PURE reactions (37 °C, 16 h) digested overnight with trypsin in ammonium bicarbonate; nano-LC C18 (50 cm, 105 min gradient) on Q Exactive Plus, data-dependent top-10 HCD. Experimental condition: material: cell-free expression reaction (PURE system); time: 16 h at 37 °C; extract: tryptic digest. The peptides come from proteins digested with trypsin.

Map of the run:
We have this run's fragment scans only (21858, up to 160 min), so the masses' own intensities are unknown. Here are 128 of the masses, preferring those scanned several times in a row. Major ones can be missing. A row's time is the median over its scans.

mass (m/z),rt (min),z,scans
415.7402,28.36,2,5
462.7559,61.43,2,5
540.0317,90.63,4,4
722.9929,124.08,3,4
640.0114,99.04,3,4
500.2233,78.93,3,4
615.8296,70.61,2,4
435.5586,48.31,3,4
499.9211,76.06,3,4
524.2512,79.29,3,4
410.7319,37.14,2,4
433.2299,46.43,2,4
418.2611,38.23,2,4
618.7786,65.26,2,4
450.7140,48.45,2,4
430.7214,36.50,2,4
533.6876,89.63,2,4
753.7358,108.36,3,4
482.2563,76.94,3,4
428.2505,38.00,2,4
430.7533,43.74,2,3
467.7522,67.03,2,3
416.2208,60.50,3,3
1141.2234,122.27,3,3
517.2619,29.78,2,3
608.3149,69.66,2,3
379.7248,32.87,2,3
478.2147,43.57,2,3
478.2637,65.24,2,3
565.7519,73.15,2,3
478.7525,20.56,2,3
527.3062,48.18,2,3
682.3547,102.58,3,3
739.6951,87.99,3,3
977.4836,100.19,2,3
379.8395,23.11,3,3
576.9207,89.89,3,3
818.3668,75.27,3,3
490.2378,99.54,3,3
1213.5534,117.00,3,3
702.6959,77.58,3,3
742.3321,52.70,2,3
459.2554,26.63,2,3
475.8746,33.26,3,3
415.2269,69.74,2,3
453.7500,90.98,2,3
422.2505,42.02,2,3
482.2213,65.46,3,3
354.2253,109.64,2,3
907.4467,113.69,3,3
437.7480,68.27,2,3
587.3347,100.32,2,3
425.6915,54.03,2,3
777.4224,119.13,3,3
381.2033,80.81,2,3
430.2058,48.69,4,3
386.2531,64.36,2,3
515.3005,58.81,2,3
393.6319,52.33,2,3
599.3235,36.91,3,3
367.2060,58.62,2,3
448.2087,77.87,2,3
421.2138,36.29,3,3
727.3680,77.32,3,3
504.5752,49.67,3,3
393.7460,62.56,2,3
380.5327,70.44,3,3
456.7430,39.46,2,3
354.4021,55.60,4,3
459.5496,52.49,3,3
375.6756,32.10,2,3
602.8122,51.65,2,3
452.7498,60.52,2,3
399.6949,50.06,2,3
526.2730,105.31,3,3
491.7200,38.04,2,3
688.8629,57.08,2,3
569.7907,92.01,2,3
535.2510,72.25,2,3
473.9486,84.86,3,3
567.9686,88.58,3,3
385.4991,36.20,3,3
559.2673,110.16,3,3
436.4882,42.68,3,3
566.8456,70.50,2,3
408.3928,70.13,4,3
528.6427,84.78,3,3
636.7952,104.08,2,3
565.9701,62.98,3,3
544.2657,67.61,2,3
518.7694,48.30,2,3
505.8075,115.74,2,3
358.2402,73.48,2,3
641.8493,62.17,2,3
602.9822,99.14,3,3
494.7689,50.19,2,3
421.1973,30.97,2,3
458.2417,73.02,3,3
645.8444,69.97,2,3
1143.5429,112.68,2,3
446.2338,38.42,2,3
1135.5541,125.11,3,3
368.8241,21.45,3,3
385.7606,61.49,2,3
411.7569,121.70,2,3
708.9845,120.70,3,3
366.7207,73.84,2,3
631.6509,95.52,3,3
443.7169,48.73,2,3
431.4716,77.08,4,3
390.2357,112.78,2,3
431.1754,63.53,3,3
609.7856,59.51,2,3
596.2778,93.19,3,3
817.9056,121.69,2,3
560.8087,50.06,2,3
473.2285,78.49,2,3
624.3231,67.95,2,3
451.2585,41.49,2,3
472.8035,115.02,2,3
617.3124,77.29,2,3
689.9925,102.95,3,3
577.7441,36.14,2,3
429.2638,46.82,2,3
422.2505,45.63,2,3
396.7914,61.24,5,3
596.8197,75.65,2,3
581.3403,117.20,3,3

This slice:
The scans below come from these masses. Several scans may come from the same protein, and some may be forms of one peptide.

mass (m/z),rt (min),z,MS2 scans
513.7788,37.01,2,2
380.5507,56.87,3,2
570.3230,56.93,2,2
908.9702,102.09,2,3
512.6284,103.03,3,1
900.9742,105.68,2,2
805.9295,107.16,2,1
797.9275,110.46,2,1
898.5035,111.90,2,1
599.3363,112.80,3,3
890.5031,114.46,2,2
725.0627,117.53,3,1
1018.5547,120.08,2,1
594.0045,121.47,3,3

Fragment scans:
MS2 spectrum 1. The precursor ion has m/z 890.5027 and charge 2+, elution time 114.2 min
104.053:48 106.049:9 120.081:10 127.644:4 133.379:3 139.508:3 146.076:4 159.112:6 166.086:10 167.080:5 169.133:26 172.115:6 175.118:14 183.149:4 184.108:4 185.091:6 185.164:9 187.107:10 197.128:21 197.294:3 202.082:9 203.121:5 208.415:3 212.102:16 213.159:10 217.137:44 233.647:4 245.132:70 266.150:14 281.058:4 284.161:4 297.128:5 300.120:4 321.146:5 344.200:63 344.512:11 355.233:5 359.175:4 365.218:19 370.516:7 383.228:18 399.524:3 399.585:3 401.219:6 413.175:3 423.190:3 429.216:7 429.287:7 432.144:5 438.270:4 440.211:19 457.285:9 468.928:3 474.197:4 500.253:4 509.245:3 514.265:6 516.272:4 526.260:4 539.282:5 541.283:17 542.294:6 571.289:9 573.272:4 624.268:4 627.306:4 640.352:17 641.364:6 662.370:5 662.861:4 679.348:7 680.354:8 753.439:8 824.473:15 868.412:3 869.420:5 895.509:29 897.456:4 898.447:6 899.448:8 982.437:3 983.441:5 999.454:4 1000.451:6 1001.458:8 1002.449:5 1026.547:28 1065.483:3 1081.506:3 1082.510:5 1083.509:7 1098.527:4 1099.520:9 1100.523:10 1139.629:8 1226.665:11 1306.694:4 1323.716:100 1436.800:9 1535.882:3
Interpretation: MLVLPSLMAAIVTQHR (almost certain, 99%)
Fragment matches: {"imm M": 104.053, "internal-PS-H2O": 167.080, "y1": 175.118, "internal-PS": 185.091, "internal-LV-CO": 185.164, "internal-LV": 213.159, "a2": 217.137, "b2": 245.132, "b3": 344.200, "internal-AAIV": 355.233, "internal-PSLM": 429.216, "a4": 429.287, "b4": 457.285, "internal-PSLMA": 500.253, "y4": 541.283, "internal-PSLMAA": 571.289, "y5": 640.352, "b6": 641.364, "y12 2+": 662.370, "y6": 753.439, "y7": 824.473, "y8": 895.509, "y9": 1026.547, "y10": 1139.629, "y11": 1226.665, "y12-NH3": 1306.694, "y12": 1323.716, "y13": 1436.800, "y14": 1535.882}

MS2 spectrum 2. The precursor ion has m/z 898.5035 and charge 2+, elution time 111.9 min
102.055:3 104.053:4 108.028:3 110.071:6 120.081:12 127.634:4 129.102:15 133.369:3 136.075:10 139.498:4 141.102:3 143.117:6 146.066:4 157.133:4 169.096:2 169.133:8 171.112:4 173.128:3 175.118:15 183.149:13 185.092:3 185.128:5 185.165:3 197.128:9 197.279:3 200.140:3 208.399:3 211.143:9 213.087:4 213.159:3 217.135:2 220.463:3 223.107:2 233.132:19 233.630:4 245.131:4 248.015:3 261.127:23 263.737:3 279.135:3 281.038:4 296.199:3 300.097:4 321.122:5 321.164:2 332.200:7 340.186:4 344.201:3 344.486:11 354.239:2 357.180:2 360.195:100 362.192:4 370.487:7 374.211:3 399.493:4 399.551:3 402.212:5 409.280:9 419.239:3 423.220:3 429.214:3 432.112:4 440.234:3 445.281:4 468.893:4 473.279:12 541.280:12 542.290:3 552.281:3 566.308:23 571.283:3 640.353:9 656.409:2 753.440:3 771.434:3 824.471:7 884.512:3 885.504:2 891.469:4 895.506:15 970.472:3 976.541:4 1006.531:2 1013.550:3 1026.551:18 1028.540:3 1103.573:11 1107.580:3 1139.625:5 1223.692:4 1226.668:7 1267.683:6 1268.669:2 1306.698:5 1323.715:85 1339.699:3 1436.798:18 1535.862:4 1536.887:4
Relative to scan 1, this peptide measures about 16.00 Da heavier. Recurring here: that scan's y7, y8, y9, y10, y11, y12, y13 and y14. Shifted by that mass: scan 1's b2 to 261.127, b3 to 360.195, b4 to 473.279.
Interpretation: M(ox)LVLPSLMAAIVTQHR (almost certain, 99%)
Fragment matches: {"imm M": 104.053, "imm H": 110.071, "internal-AI-CO": 157.133, "y1": 175.118, "internal-LP-CO": 183.149, "internal-PS": 185.092, "internal-AI": 185.128, "internal-LV-CO": 185.165, "b2-CH4SO": 197.128, "internal-LP": 211.143, "internal-LV": 213.159, "internal-LM-CO": 217.135, "a2": 233.132, "internal-LM": 245.131, "b2": 261.127, "a3": 332.200, "b3": 360.195, "b4-CH4SO": 409.280, "internal-PSLM": 429.214, "y3": 440.234, "a4": 445.281, "b4": 473.279, "y4": 541.280, "y5": 640.353, "y6": 753.440, "y7": 824.471, "y8": 895.506, "y9": 1026.551, "y10": 1139.625, "y11": 1226.668, "y12-NH3": 1306.698, "y12": 1323.715, "y13": 1436.798, "y14": 1535.862}

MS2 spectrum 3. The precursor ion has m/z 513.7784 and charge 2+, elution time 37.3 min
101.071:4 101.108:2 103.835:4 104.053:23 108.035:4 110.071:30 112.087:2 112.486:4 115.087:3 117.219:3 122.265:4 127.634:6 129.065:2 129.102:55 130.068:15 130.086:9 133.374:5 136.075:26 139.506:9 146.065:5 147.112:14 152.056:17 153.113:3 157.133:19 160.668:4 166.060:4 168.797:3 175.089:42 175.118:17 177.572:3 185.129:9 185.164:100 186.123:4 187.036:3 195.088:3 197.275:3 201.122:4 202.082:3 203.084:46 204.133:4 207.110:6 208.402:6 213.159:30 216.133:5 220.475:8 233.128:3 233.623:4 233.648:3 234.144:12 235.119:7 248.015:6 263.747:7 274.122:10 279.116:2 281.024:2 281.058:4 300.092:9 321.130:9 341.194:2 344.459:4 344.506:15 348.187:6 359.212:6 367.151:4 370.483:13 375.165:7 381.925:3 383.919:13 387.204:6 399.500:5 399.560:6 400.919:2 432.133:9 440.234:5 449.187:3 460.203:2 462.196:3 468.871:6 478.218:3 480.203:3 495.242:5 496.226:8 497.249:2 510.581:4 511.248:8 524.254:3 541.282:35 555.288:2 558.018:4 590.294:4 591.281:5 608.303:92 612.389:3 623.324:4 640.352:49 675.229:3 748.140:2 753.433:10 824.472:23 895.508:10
Against scan 1, this peptide measures about 753.45 Da lighter. Shared peaks include scan 1's y1, y4, y5, y6, y7 and y8.
Interpretation: MAAIVTQHR (almost certain, 99%)
Fragment matches: {"imm Q": 101.071, "imm M": 104.053, "imm H": 110.071, "imm R-NH3": 112.087, "a2": 175.089, "y1": 175.118, "b2": 203.084, "b3": 274.122, "a4": 359.212, "b4": 387.204, "y3": 440.234, "y4-NH3": 524.254, "y4": 541.282, "y5-NH3": 623.324, "y5": 640.352, "y6": 753.433, "y7": 824.472, "y8": 895.508}

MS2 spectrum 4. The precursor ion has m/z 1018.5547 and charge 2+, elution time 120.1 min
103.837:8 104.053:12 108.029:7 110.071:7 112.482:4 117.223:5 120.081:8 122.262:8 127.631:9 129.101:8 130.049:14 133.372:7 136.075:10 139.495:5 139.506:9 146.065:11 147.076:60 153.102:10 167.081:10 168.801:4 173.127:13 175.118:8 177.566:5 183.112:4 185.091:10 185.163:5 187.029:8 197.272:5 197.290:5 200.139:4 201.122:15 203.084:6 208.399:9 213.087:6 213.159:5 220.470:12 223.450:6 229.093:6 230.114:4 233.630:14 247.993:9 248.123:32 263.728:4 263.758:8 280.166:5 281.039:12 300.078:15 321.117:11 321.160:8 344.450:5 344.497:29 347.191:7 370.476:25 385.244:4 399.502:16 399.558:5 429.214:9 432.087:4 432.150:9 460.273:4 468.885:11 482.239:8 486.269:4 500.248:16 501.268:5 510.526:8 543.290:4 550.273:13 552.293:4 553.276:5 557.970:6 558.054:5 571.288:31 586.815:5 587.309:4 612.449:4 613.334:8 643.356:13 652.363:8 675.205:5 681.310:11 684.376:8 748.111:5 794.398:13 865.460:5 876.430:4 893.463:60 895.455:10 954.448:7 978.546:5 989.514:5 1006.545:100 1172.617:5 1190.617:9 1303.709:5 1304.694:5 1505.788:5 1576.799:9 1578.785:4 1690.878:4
Interpretation: NNIAHMLVLPSLMAAIVTQ (almost certain, 99%)
Fragment matches: {"imm M": 104.053, "imm H": 110.071, "y1-NH3": 130.049, "y1": 147.076, "b2": 229.093, "y2-H2O": 230.114, "y2": 248.123, "y3": 347.191, "internal-AIVT": 385.244, "internal-PSLM": 429.214, "y4": 460.273, "internal-PSLMA": 500.248, "b10-H2O 2+": 543.290, "b5": 550.273, "internal-PSLMAA": 571.288, "b11-H2O 2+": 586.815, "b11-NH3 2+": 587.309, "b12-H2O 2+": 643.356, "b12 2+": 652.363, "b6": 681.310, "b7": 794.398, "b8-NH3": 876.430, "b8": 893.463, "a9": 978.546, "b9-NH3": 989.514, "b9": 1006.545, "b11-H2O": 1172.617, "b11": 1190.617, "b12": 1303.709, "b14": 1505.788}

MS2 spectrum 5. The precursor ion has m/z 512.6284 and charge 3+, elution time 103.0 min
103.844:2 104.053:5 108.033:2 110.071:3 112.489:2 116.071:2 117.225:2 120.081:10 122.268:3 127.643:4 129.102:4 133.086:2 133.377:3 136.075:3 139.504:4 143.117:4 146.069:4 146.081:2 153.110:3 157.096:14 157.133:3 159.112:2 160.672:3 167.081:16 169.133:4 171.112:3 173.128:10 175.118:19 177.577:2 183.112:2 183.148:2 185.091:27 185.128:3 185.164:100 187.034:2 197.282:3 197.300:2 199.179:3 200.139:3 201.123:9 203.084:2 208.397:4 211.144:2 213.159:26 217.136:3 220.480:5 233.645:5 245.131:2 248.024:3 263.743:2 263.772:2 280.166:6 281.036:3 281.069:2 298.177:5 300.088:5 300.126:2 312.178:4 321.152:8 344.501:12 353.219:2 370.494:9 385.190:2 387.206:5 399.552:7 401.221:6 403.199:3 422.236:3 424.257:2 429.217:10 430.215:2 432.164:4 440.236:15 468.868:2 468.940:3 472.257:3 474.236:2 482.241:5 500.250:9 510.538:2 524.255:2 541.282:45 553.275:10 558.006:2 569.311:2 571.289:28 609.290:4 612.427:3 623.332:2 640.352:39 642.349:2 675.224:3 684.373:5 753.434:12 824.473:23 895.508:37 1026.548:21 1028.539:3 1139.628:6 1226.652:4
Against scan 1, this peptide measures about 244.13 Da lighter. Shared peaks include scan 1's y4, y5, y6, y7, y8, y9, y10 and y11. Moved by the same mass: scan 1's b4 to 213.159 (b2 here).
Interpretation: VLPSLMAAIVTQHR (almost certain, 99%)
Fragment matches: {"imm M": 104.053, "imm H": 110.071, "internal-PS-CO": 157.096, "internal-AI-CO": 157.133, "internal-PS-H2O": 167.081, "internal-SL-CO": 173.128, "y1": 175.118, "internal-SL-H2O": 183.112, "internal-LP-CO": 183.148, "internal-PS": 185.091, "internal-AI": 185.128, "a2": 185.164, "internal-SL": 201.123, "internal-MA": 203.084, "internal-LP": 211.144, "b2": 213.159, "internal-LM-CO": 217.136, "internal-LM": 245.131, "internal-LPS-H2O": 280.166, "internal-LPS": 298.177, "y2": 312.178, "internal-LMAA": 387.206, "internal-SLMA": 403.199, "internal-PSLM": 429.217, "y3": 440.236, "internal-PSLMA": 500.250, "y4-NH3": 524.255, "y4": 541.282, "internal-PSLMAA": 571.289, "y5-NH3": 623.332, "y5": 640.352, "y6": 753.434, "y7": 824.473, "y8": 895.508, "y9": 1026.548, "y10": 1139.628, "y11": 1226.652}

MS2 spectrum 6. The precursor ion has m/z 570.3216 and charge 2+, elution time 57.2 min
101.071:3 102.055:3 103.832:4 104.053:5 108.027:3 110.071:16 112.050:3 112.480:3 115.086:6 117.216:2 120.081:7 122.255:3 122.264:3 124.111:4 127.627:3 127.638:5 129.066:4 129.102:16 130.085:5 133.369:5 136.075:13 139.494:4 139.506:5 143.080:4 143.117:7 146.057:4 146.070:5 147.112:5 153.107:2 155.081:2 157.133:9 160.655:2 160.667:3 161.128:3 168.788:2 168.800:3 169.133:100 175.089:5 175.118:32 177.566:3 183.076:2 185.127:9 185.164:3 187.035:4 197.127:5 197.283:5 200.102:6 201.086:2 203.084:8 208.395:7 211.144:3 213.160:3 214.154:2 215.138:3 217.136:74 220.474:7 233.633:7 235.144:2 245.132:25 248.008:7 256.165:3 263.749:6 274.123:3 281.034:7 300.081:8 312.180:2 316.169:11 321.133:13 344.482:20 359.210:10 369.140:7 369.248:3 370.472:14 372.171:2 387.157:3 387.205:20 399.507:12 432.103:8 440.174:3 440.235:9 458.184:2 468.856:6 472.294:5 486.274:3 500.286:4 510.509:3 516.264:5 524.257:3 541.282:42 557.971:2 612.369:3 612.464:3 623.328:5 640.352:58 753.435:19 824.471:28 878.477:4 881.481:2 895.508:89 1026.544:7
Against scan 3, the neutral mass is about 113.09 Da heavier. Shared peaks include that scan's y1, y3, y4, y5, y6, y7 and y8. Moved by the same mass: that scan's b2 to 316.169 (b3 here), b3 to 387.205 (b4 here), b4 to 500.286 (b5 here).
Interpretation: LMAAIVTQHR (almost certain, 99%)
Fragment matches: {"imm Q": 101.071, "imm M": 104.053, "imm H": 110.071, "internal-AA-CO": 115.086, "internal-AA": 143.080, "internal-AI-CO": 157.133, "internal-MA-CO": 175.089, "y1": 175.118, "internal-AI": 185.127, "internal-IV-CO": 185.164, "internal-MA": 203.084, "internal-IV": 213.160, "a2": 217.136, "b2": 245.132, "internal-AAI": 256.165, "internal-MAA": 274.123, "y2": 312.180, "b3": 316.169, "a4": 359.210, "b4": 387.205, "y3": 440.235, "a5": 472.294, "b5": 500.286, "y4-NH3": 524.257, "y4": 541.282, "y5-NH3": 623.328, "y5": 640.352, "y6": 753.435, "y7": 824.471, "y8-NH3": 878.477, "y8": 895.508, "y9": 1026.544}

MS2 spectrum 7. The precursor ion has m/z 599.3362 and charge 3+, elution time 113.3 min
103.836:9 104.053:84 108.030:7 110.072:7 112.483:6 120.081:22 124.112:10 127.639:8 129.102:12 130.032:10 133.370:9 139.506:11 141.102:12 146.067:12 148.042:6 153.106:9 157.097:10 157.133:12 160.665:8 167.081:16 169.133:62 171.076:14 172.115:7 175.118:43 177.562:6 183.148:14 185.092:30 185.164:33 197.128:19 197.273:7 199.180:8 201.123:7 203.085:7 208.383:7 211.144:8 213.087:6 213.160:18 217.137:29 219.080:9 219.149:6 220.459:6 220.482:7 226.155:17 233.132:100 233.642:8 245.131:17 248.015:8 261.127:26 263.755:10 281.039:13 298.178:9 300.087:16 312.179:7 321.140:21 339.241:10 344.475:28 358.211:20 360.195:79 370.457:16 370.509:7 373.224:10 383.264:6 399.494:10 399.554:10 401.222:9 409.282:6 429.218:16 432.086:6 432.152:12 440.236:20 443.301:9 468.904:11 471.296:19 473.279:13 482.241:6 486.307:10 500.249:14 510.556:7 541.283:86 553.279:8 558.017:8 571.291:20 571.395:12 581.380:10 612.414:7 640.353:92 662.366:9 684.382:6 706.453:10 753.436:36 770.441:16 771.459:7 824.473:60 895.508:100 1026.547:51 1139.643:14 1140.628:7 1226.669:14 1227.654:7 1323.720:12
Same neutral mass as scan 2, at another charge. The peaks in common include that scan's y5, y6, y7, y8, y9, y10, y11 and y12.
Interpretation: M(ox)LVLPSLMAAIVTQHR (almost certain, 99%)
Fragment matches: {"imm M": 104.053, "imm H": 110.072, "internal-PS-CO": 157.097, "internal-PS-H2O": 167.081, "y1": 175.118, "internal-LP-CO": 183.148, "internal-PS": 185.092, "internal-LV-CO": 185.164, "b2-CH4SO": 197.128, "internal-SL": 201.123, "internal-MA": 203.085, "internal-LP": 211.144, "internal-LV": 213.160, "internal-LM-CO": 217.137, "a2": 233.132, "internal-LM": 245.131, "b2": 261.127, "internal-LPS": 298.178, "y2": 312.179, "b3": 360.195, "b4-CH4SO": 409.282, "internal-PSLM": 429.218, "y3": 440.236, "b4": 473.279, "y4": 541.283, "internal-PSLMAA": 571.291, "y5": 640.353, "y12 2+": 662.366, "b7-CH4SO": 706.453, "y6": 753.436, "b7": 770.441, "y7": 824.473, "y8": 895.508, "y9": 1026.547, "y10": 1139.643, "y11": 1226.669, "y12": 1323.720}

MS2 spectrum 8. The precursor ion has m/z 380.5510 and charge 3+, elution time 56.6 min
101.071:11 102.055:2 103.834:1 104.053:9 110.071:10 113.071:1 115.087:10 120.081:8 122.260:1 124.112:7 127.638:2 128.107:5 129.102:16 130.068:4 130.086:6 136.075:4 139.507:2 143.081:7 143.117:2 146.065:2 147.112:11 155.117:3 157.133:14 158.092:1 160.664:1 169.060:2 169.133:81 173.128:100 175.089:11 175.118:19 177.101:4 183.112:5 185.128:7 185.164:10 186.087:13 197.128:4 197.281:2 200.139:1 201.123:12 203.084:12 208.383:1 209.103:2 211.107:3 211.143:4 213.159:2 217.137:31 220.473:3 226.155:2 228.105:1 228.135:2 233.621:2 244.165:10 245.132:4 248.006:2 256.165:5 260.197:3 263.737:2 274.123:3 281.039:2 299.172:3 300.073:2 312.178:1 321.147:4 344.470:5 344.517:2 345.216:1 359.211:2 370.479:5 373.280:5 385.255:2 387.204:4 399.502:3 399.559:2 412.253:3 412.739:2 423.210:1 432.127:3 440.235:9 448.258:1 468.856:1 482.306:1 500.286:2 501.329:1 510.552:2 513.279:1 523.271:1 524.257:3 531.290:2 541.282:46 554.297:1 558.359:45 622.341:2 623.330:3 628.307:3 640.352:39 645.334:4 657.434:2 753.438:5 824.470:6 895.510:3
Same neutral mass as scan 6, at another charge. Recurring here: scan 6's y1, y2, y3, y4, y5, y6, y7 and y8.
Interpretation: LMAAIVTQHR (almost certain, 99%)
Fragment matches: {"imm Q": 101.071, "imm M": 104.053, "imm H": 110.071, "y1-NH3": 158.092, "y1": 175.118, "a2": 217.137, "b2": 245.132, "internal-AAI": 256.165, "internal-MAA": 274.123, "y8 3+": 299.172, "y2": 312.178, "a4": 359.211, "b4": 387.204, "y7 2+": 412.739, "y3-NH3": 423.210, "y3": 440.235, "y8 2+": 448.258, "b5": 500.286, "y4-H2O": 523.271, "y4-NH3": 524.257, "y4": 541.282, "y5-H2O": 622.341, "y5-NH3": 623.330, "y5": 640.352, "y6": 753.438, "y7": 824.470, "y8": 895.510}

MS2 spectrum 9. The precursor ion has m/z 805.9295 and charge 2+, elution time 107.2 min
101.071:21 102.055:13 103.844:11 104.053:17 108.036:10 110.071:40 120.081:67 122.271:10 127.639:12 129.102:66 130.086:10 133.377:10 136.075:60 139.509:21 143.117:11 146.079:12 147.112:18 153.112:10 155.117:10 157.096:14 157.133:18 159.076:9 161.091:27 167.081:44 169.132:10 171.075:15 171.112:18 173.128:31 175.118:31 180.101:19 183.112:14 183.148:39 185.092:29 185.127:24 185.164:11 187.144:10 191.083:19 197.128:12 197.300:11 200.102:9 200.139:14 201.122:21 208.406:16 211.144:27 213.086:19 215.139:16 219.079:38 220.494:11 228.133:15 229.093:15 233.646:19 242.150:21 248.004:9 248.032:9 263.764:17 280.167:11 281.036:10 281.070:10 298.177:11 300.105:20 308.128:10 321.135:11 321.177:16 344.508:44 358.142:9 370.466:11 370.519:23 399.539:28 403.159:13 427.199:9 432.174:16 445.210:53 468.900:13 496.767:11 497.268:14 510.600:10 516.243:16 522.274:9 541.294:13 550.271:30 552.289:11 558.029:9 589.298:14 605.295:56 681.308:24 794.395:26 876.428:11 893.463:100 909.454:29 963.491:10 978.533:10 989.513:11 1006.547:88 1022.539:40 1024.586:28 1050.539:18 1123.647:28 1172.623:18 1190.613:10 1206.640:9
Relative to scan 4, this peptide measures about 425.25 Da lighter. Recurring here: scan 4's b2, b5, b6, b7, b8 and b9.
Interpretation: NNIAHMLVLPSLM(ox)AA (highly likely, 90%)
Fragment matches: {"imm M": 104.053, "imm H": 110.071, "y2": 161.091, "b2": 229.093, "internal-LPS-H2O": 280.167, "internal-LPS": 298.177, "y3": 308.128, "internal-PSLM(ox)": 445.210, "internal-PSLM(ox)A": 516.243, "a5": 522.274, "y6-CH4SO": 541.294, "b5": 550.271, "y6": 605.295, "b6": 681.308, "b7": 794.395, "b8-NH3": 876.428, "b8": 893.463, "b9-NH3": 989.513, "b9": 1006.547, "b11-H2O": 1172.623}

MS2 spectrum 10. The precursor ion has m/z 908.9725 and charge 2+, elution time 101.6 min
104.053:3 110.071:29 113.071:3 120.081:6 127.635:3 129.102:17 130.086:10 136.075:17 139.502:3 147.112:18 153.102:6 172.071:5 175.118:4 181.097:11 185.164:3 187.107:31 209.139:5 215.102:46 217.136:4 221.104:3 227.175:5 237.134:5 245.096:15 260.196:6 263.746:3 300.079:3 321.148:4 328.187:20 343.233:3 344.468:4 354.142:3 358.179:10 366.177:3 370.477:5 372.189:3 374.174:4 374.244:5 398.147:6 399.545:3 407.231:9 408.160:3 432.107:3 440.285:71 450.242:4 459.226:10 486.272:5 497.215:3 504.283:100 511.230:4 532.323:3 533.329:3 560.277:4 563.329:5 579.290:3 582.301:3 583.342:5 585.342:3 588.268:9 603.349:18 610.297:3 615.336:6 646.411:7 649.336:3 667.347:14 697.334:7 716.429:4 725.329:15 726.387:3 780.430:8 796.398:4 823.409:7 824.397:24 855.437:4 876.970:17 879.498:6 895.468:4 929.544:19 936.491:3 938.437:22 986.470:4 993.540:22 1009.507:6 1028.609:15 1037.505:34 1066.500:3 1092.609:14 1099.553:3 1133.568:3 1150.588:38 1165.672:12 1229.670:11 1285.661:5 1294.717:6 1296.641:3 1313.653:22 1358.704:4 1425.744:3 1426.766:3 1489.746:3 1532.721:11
Interpretation: DVLMEHVNVLYPM(ox)LK (almost certain, 99%)
Fragment matches: {"imm M": 104.053, "imm H": 110.071, "y1-H2O": 129.102, "y1-NH3": 130.086, "imm Y": 136.075, "y1": 147.112, "a2": 187.107, "internal-HV-CO": 209.139, "b2": 215.102, "internal-HV": 237.134, "internal-PM(ox)": 245.096, "y2": 260.196, "b3": 328.187, "y3-CH4SO": 343.233, "internal-PM(ox)L": 358.179, "internal-EHV": 366.177, "internal-LME": 374.174, "internal-MEH": 398.147, "y3": 407.231, "internal-YPM(ox)": 408.160, "y4-CH4SO": 440.285, "internal-HVNV": 450.242, "b4": 459.226, "y4-H2O": 486.272, "internal-MEHV": 497.215, "y4": 504.283, "internal-LMEH": 511.230, "a5": 560.277, "y10-CH4SO 2+": 583.342, "b5": 588.268, "y5-CH4SO": 603.349, "y10 2+": 615.336, "y5": 667.347, "a6": 697.334, "y6-CH4SO": 716.429, "b6": 725.329, "y6": 780.430, "a7": 796.398, "b7": 824.397, "precursor-CH4SO 2+": 876.970, "y7": 879.498, "y8-CH4SO": 929.544, "b8": 938.437, "y8": 993.540, "a9": 1009.507, "y9-CH4SO": 1028.609, "b9": 1037.505, "y9": 1092.609, "b10-NH3": 1133.568, "b10": 1150.588, "y10-CH4SO": 1165.672, "y10": 1229.670, "a11": 1285.661, "y11-CH4SO": 1294.717, "b11": 1313.653, "y11": 1358.704, "y12-CH4SO": 1425.744, "y12": 1489.746}

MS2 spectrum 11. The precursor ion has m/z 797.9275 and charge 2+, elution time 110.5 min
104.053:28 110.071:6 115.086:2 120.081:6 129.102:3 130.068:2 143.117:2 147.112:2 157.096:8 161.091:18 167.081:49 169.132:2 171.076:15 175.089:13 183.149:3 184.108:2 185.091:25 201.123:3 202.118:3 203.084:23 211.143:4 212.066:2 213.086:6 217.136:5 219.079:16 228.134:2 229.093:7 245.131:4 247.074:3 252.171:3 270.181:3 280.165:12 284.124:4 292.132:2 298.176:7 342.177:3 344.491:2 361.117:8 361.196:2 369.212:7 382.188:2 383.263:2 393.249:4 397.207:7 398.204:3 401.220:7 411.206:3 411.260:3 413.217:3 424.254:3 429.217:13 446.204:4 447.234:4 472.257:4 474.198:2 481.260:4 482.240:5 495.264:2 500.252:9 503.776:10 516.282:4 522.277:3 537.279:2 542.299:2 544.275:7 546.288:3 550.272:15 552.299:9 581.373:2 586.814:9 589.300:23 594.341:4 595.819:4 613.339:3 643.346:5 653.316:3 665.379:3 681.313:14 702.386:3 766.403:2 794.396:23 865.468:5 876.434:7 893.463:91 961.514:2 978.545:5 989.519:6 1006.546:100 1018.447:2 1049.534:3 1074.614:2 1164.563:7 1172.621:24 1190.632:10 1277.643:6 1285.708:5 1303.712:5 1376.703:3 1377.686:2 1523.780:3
Relative to scan 9, the neutral mass is about 16.00 Da lighter. Recurring here: scan 9's b2, b5, b6, b7, b8, b9 and y2. Shifted by that mass: that scan's y3 to 292.132, y6 to 589.300.
Interpretation: NNIAHMLVLPSLMAA (almost certain, 99%)
Fragment matches: {"imm M": 104.053, "imm H": 110.071, "internal-PS-CO": 157.096, "y2": 161.091, "internal-PS-H2O": 167.081, "internal-MA-CO": 175.089, "internal-LP-CO": 183.149, "internal-PS": 185.091, "internal-SL": 201.123, "internal-MA": 203.084, "internal-LP": 211.143, "b2-NH3": 212.066, "internal-ML-CO": 217.136, "internal-NI": 228.134, "b2": 229.093, "internal-ML": 245.131, "internal-LPS-H2O": 280.165, "y3": 292.132, "internal-LPS": 298.176, "b3": 342.177, "internal-HML": 382.188, "internal-LPSL": 411.260, "b4": 413.217, "internal-PSLM": 429.217, "b8 2+": 447.234, "internal-HMLV": 481.260, "b9-NH3 2+": 495.264, "internal-PSLMA": 500.252, "b9 2+": 503.776, "a5": 522.277, "b5": 550.272, "b10 2+": 552.299, "b11-H2O 2+": 586.814, "y6": 589.300, "b11 2+": 595.819, "a6": 653.316, "b6": 681.313, "y7": 702.386, "a7": 766.403, "b7": 794.396, "a8": 865.468, "b8-NH3": 876.434, "b8": 893.463, "b9-NH3": 989.519, "b9": 1006.546, "b11-H2O": 1172.621, "b11": 1190.632, "b12-H2O": 1285.708, "b12": 1303.712}

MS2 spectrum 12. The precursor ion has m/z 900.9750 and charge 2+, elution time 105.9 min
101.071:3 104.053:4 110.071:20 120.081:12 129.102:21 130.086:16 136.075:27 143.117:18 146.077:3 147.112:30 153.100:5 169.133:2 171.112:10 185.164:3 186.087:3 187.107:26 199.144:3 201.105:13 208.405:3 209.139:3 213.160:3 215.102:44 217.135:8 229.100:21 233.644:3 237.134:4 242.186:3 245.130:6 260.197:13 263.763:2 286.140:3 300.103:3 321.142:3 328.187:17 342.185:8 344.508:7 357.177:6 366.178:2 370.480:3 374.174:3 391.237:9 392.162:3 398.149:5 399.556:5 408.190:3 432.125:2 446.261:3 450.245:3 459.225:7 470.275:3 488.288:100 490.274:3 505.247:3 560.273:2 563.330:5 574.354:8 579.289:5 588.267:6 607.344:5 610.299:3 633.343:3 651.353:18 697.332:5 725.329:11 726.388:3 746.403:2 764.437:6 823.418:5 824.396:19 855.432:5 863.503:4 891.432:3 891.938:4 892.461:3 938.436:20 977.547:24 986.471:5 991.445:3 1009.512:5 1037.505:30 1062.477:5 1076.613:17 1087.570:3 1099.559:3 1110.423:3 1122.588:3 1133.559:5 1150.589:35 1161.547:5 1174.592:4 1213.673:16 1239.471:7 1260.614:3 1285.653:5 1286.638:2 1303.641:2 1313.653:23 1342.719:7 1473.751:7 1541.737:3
Compared with scan 10, this peptide measures about 15.99 Da lighter. Recurring here: scan 10's b6, b7, b8, b9, b10, b11, y1 and y2. Shifted by that mass: scan 10's y3 to 391.237, y4 to 488.288, y5 to 651.353, y6 to 764.437, y7 to 863.503.
Interpretation: DVLMEHVNVLYPMLK (almost certain, 99%)
Fragment matches: {"imm M": 104.053, "imm H": 110.071, "y1-H2O": 129.102, "y1-NH3": 130.086, "imm Y": 136.075, "y1": 147.112, "internal-VL-CO": 185.164, "a2": 187.107, "internal-PM-CO": 201.105, "internal-HV-CO": 209.139, "internal-VL": 213.160, "b2": 215.102, "internal-LM-CO": 217.135, "internal-PM": 229.100, "internal-HV": 237.134, "y2-H2O": 242.186, "internal-LM": 245.130, "y2": 260.197, "b3": 328.187, "internal-PML": 342.185, "internal-EHV": 366.178, "internal-LME": 374.174, "y3": 391.237, "internal-YPM": 392.162, "internal-MEH": 398.149, "internal-HVNV": 450.245, "b4": 459.225, "y4-H2O": 470.275, "y4": 488.288, "internal-LYPM": 505.247, "a5": 560.273, "b5": 588.267, "y10 2+": 607.344, "y5": 651.353, "a6": 697.332, "b6": 725.329, "y6": 764.437, "b7": 824.396, "y7": 863.503, "precursor-NH3 2+": 892.461, "b8": 938.436, "y8": 977.547, "a9": 1009.512, "b9": 1037.505, "y9": 1076.613, "a10": 1122.588, "b10-NH3": 1133.559, "b10": 1150.589, "y10": 1213.673, "a11": 1285.653, "b11": 1313.653, "y11": 1342.719, "y12": 1473.751, "b13": 1541.737}

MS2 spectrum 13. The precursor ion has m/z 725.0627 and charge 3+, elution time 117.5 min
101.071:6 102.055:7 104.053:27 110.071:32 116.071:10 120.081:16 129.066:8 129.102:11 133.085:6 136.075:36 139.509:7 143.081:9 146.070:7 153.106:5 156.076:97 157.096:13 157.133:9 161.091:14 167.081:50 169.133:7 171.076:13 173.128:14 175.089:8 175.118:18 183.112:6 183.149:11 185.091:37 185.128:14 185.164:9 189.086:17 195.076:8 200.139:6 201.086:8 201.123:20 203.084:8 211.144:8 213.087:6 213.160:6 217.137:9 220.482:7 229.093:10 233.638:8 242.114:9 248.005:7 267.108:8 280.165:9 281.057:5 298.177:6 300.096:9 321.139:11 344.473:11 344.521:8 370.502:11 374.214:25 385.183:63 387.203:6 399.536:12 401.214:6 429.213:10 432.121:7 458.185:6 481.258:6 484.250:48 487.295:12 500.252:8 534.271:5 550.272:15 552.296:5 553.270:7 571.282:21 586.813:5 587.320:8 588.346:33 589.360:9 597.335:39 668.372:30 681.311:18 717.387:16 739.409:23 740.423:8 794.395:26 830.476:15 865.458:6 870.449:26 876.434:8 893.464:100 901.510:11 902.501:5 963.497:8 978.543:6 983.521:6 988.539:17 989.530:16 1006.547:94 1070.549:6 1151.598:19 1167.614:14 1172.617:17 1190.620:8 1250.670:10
Relative to scan 4, the neutral mass is about 137.07 Da heavier. The peaks in common include that scan's b2, b5, b6, b7, b8, b9 and b11. Moved by the same mass: that scan's y3 to 484.250 (y4 here), y4 to 597.335 (y5 here).
Interpretation: NNIAHMLVLPSLMAAIVTQH (almost certain, 99%)
Fragment matches: {"imm Q": 101.071, "imm M": 104.053, "imm H": 110.071, "internal-AA": 143.081, "y1": 156.076, "internal-PS-CO": 157.096, "internal-IA-CO": 157.133, "internal-PS-H2O": 167.081, "internal-SL-CO": 173.128, "internal-MA-CO": 175.089, "internal-SL-H2O": 183.112, "internal-LP-CO": 183.149, "internal-PS": 185.091, "internal-IA": 185.128, "internal-LV-CO": 185.164, "internal-SL": 201.123, "internal-MA": 203.084, "internal-LP": 211.144, "internal-LV": 213.160, "b2": 229.093, "y2-NH3": 267.108, "internal-LPS-H2O": 280.165, "internal-LPS": 298.177, "y3": 385.183, "internal-LMAA": 387.203, "internal-PSLM": 429.213, "internal-HMLV": 481.258, "y4": 484.250, "internal-PSLMA": 500.252, "b5": 550.272, "b10 2+": 552.296, "b11-H2O 2+": 586.813, "b11-H2O 2+ M+1": 587.320, "y5": 597.335, "y6": 668.372, "b6": 681.311, "y7": 739.409, "b7": 794.395, "y8": 870.449, "b8-NH3": 876.434, "b8": 893.464, "y9": 983.521, "b9-H2O": 988.539, "b9-NH3": 989.530, "b9": 1006.547, "y11": 1167.614, "b11-H2O": 1172.617, "b11": 1190.620}

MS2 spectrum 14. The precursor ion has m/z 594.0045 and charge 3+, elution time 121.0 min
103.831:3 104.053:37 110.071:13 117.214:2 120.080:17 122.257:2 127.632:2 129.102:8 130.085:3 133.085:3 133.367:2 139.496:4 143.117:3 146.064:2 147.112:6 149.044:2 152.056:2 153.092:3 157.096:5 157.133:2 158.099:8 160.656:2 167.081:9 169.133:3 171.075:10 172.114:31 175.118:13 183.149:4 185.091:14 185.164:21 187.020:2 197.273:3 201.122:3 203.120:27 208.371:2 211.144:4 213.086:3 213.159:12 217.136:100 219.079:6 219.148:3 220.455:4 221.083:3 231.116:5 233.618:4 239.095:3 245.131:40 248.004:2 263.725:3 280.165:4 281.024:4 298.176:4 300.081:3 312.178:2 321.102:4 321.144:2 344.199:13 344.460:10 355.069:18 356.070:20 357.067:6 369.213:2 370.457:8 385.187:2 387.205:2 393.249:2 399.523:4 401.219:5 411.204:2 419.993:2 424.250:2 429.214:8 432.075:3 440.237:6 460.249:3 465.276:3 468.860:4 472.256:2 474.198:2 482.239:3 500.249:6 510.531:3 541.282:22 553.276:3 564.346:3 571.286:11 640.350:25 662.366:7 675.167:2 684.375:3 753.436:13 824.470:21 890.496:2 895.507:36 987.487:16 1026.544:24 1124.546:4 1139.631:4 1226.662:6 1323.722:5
The same neutral mass as scan 1, in a different charge state, but 7 min later. Recurring here: that scan's y6, y7, y8, y9, y10, y11, y12 and y12 2+.
Interpretation: MLVLPSLMAAIVTQHR (almost certain, 99%)
Fragment matches: {"imm M": 104.053, "imm H": 110.071, "internal-PS-CO": 157.096, "internal-PS-H2O": 167.081, "y1": 175.118, "internal-LP-CO": 183.149, "internal-PS": 185.091, "internal-LV-CO": 185.164, "internal-SL": 201.122, "internal-LP": 211.144, "internal-LV": 213.159, "a2": 217.136, "b2": 245.131, "internal-LPS-H2O": 280.165, "internal-LPS": 298.176, "y2": 312.178, "b3": 344.199, "internal-LMAA": 387.205, "internal-PSLM": 429.214, "y3": 440.237, "internal-PSLMA": 500.249, "y4": 541.282, "internal-PSLMAA": 571.286, "y5": 640.350, "y12 2+": 662.366, "y6": 753.436, "y7": 824.470, "precursor 2+": 890.496, "y8": 895.507, "y9": 1026.544, "y10": 1139.631, "y11": 1226.662, "y12": 1323.722}

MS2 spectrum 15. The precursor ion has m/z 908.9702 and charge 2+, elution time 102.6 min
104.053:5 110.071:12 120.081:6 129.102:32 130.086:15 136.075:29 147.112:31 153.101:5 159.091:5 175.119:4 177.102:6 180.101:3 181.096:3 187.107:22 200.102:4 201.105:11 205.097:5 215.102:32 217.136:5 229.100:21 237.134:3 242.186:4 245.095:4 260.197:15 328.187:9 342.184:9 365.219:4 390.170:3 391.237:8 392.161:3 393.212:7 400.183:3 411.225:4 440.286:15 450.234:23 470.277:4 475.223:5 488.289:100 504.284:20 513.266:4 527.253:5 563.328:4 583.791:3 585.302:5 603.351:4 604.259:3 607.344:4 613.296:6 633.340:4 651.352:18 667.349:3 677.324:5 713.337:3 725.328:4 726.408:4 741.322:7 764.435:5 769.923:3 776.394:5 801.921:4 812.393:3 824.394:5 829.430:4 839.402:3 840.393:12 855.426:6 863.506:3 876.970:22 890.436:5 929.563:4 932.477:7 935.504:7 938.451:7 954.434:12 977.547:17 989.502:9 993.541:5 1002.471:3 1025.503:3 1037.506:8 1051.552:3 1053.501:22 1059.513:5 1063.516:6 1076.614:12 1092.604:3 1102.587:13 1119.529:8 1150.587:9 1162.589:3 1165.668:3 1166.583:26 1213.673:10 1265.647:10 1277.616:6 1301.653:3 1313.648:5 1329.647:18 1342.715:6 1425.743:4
Same precursor as scan 10. A modification may sit on another residue here, which would move the fragments between the two sites. Recurring here: that scan's b2, b3, y1 and y2.
Interpretation: DVLM(ox)EHVNVLYPMLK (almost certain, 99%)
Fragment matches: {"imm M": 104.053, "imm H": 110.071, "y1-H2O": 129.102, "y1-NH3": 130.086, "imm Y": 136.075, "y1": 147.112, "a2": 187.107, "internal-PM-CO": 201.105, "b2": 215.102, "internal-PM": 229.100, "internal-HV": 237.134, "y2-H2O": 242.186, "y2": 260.197, "b3": 328.187, "internal-PML": 342.184, "internal-LM(ox)E": 390.170, "y3": 391.237, "internal-YPM": 392.161, "b4-CH4SO": 411.225, "y4-H2O": 470.277, "b4": 475.223, "y4": 488.289, "b9 2+": 527.253, "b10 2+": 583.791, "b5": 604.259, "y10 2+": 607.344, "y5": 651.352, "b6-CH4SO": 677.324, "b6": 741.322, "y6": 764.435, "y13-CH4SO 2+": 769.923, "b7-CH4SO": 776.394, "y13 2+": 801.921, "a7": 812.393, "b7": 840.393, "y7": 863.506, "precursor-CH4SO 2+": 876.970, "b8-CH4SO": 890.436, "b8": 954.434, "y8": 977.547, "b9-CH4SO": 989.502, "a9": 1025.503, "b9": 1053.501, "y9": 1076.614, "b10-CH4SO": 1102.587, "b10": 1166.583, "y10": 1213.673, "b11-CH4SO": 1265.647, "a11": 1301.653, "b11": 1329.647, "y11": 1342.715}

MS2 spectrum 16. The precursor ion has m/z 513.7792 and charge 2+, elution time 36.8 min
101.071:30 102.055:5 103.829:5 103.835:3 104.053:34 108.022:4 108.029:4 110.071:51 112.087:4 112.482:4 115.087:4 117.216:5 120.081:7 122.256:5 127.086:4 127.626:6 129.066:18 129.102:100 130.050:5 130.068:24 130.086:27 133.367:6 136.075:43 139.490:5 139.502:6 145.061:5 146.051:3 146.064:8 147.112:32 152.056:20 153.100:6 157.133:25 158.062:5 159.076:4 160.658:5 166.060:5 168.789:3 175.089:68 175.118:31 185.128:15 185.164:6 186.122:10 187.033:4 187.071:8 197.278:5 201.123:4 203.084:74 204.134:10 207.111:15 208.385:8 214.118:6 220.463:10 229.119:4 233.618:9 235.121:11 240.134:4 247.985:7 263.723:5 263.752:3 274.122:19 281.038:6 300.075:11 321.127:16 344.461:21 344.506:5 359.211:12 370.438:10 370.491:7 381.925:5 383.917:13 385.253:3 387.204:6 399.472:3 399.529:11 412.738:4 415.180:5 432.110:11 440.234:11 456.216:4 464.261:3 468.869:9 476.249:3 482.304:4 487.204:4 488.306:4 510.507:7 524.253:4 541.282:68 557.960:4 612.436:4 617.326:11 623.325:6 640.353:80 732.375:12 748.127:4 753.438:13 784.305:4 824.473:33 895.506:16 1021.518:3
The same precursor as scan 3. The peaks in common include that scan's b4, y1, y3, y4, y5, y6, y7 and y8.
Interpretation: MAAIVTQHR (almost certain, 99%)
Fragment matches: {"imm Q": 101.071, "imm M": 104.053, "imm H": 110.071, "imm R-NH3": 112.087, "a2": 175.089, "y1": 175.118, "b2": 203.084, "b3": 274.122, "a4": 359.211, "b4": 387.204, "y7 2+": 412.738, "y3": 440.234, "y4-NH3": 524.253, "y4": 541.282, "y5-NH3": 623.325, "y5": 640.353, "y6": 753.438, "y7": 824.473, "y8": 895.506}

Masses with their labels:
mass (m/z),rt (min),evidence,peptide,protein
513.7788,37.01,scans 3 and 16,MAAIVTQHR,plsB
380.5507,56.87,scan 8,LMAAIVTQHR,plsB
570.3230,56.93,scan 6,LMAAIVTQHR,plsB
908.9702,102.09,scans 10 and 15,DVLM(ox)EHVNVLYPMLK,plsB
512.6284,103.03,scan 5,VLPSLMAAIVTQHR,plsB
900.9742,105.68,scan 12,DVLMEHVNVLYPMLK,plsB
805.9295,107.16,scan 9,NNIAHMLVLPSLM(ox)AA,plsB
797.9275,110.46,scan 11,NNIAHMLVLPSLMAA,plsB
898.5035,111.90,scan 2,M(ox)LVLPSLMAAIVTQHR,plsB
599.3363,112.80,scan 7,M(ox)LVLPSLMAAIVTQHR,plsB
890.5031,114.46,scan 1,MLVLPSLMAAIVTQHR,plsB
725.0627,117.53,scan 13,NNIAHMLVLPSLMAAIVTQH,plsB
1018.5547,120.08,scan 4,NNIAHMLVLPSLMAAIVTQ,plsB
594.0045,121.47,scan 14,MLVLPSLMAAIVTQHR,plsB

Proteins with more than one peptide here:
- Scans 1, 2, 3, 4, 5, 6, 7, 8, 9, 10, 11, 12, 13, 14, 15 and 16: 8 peptides of Glycerol-3-phosphate acyltransferase (plsB, P0A7A7, Escherichia coli). These scans cover residues 611-631 and 636-650 of its 807 residues.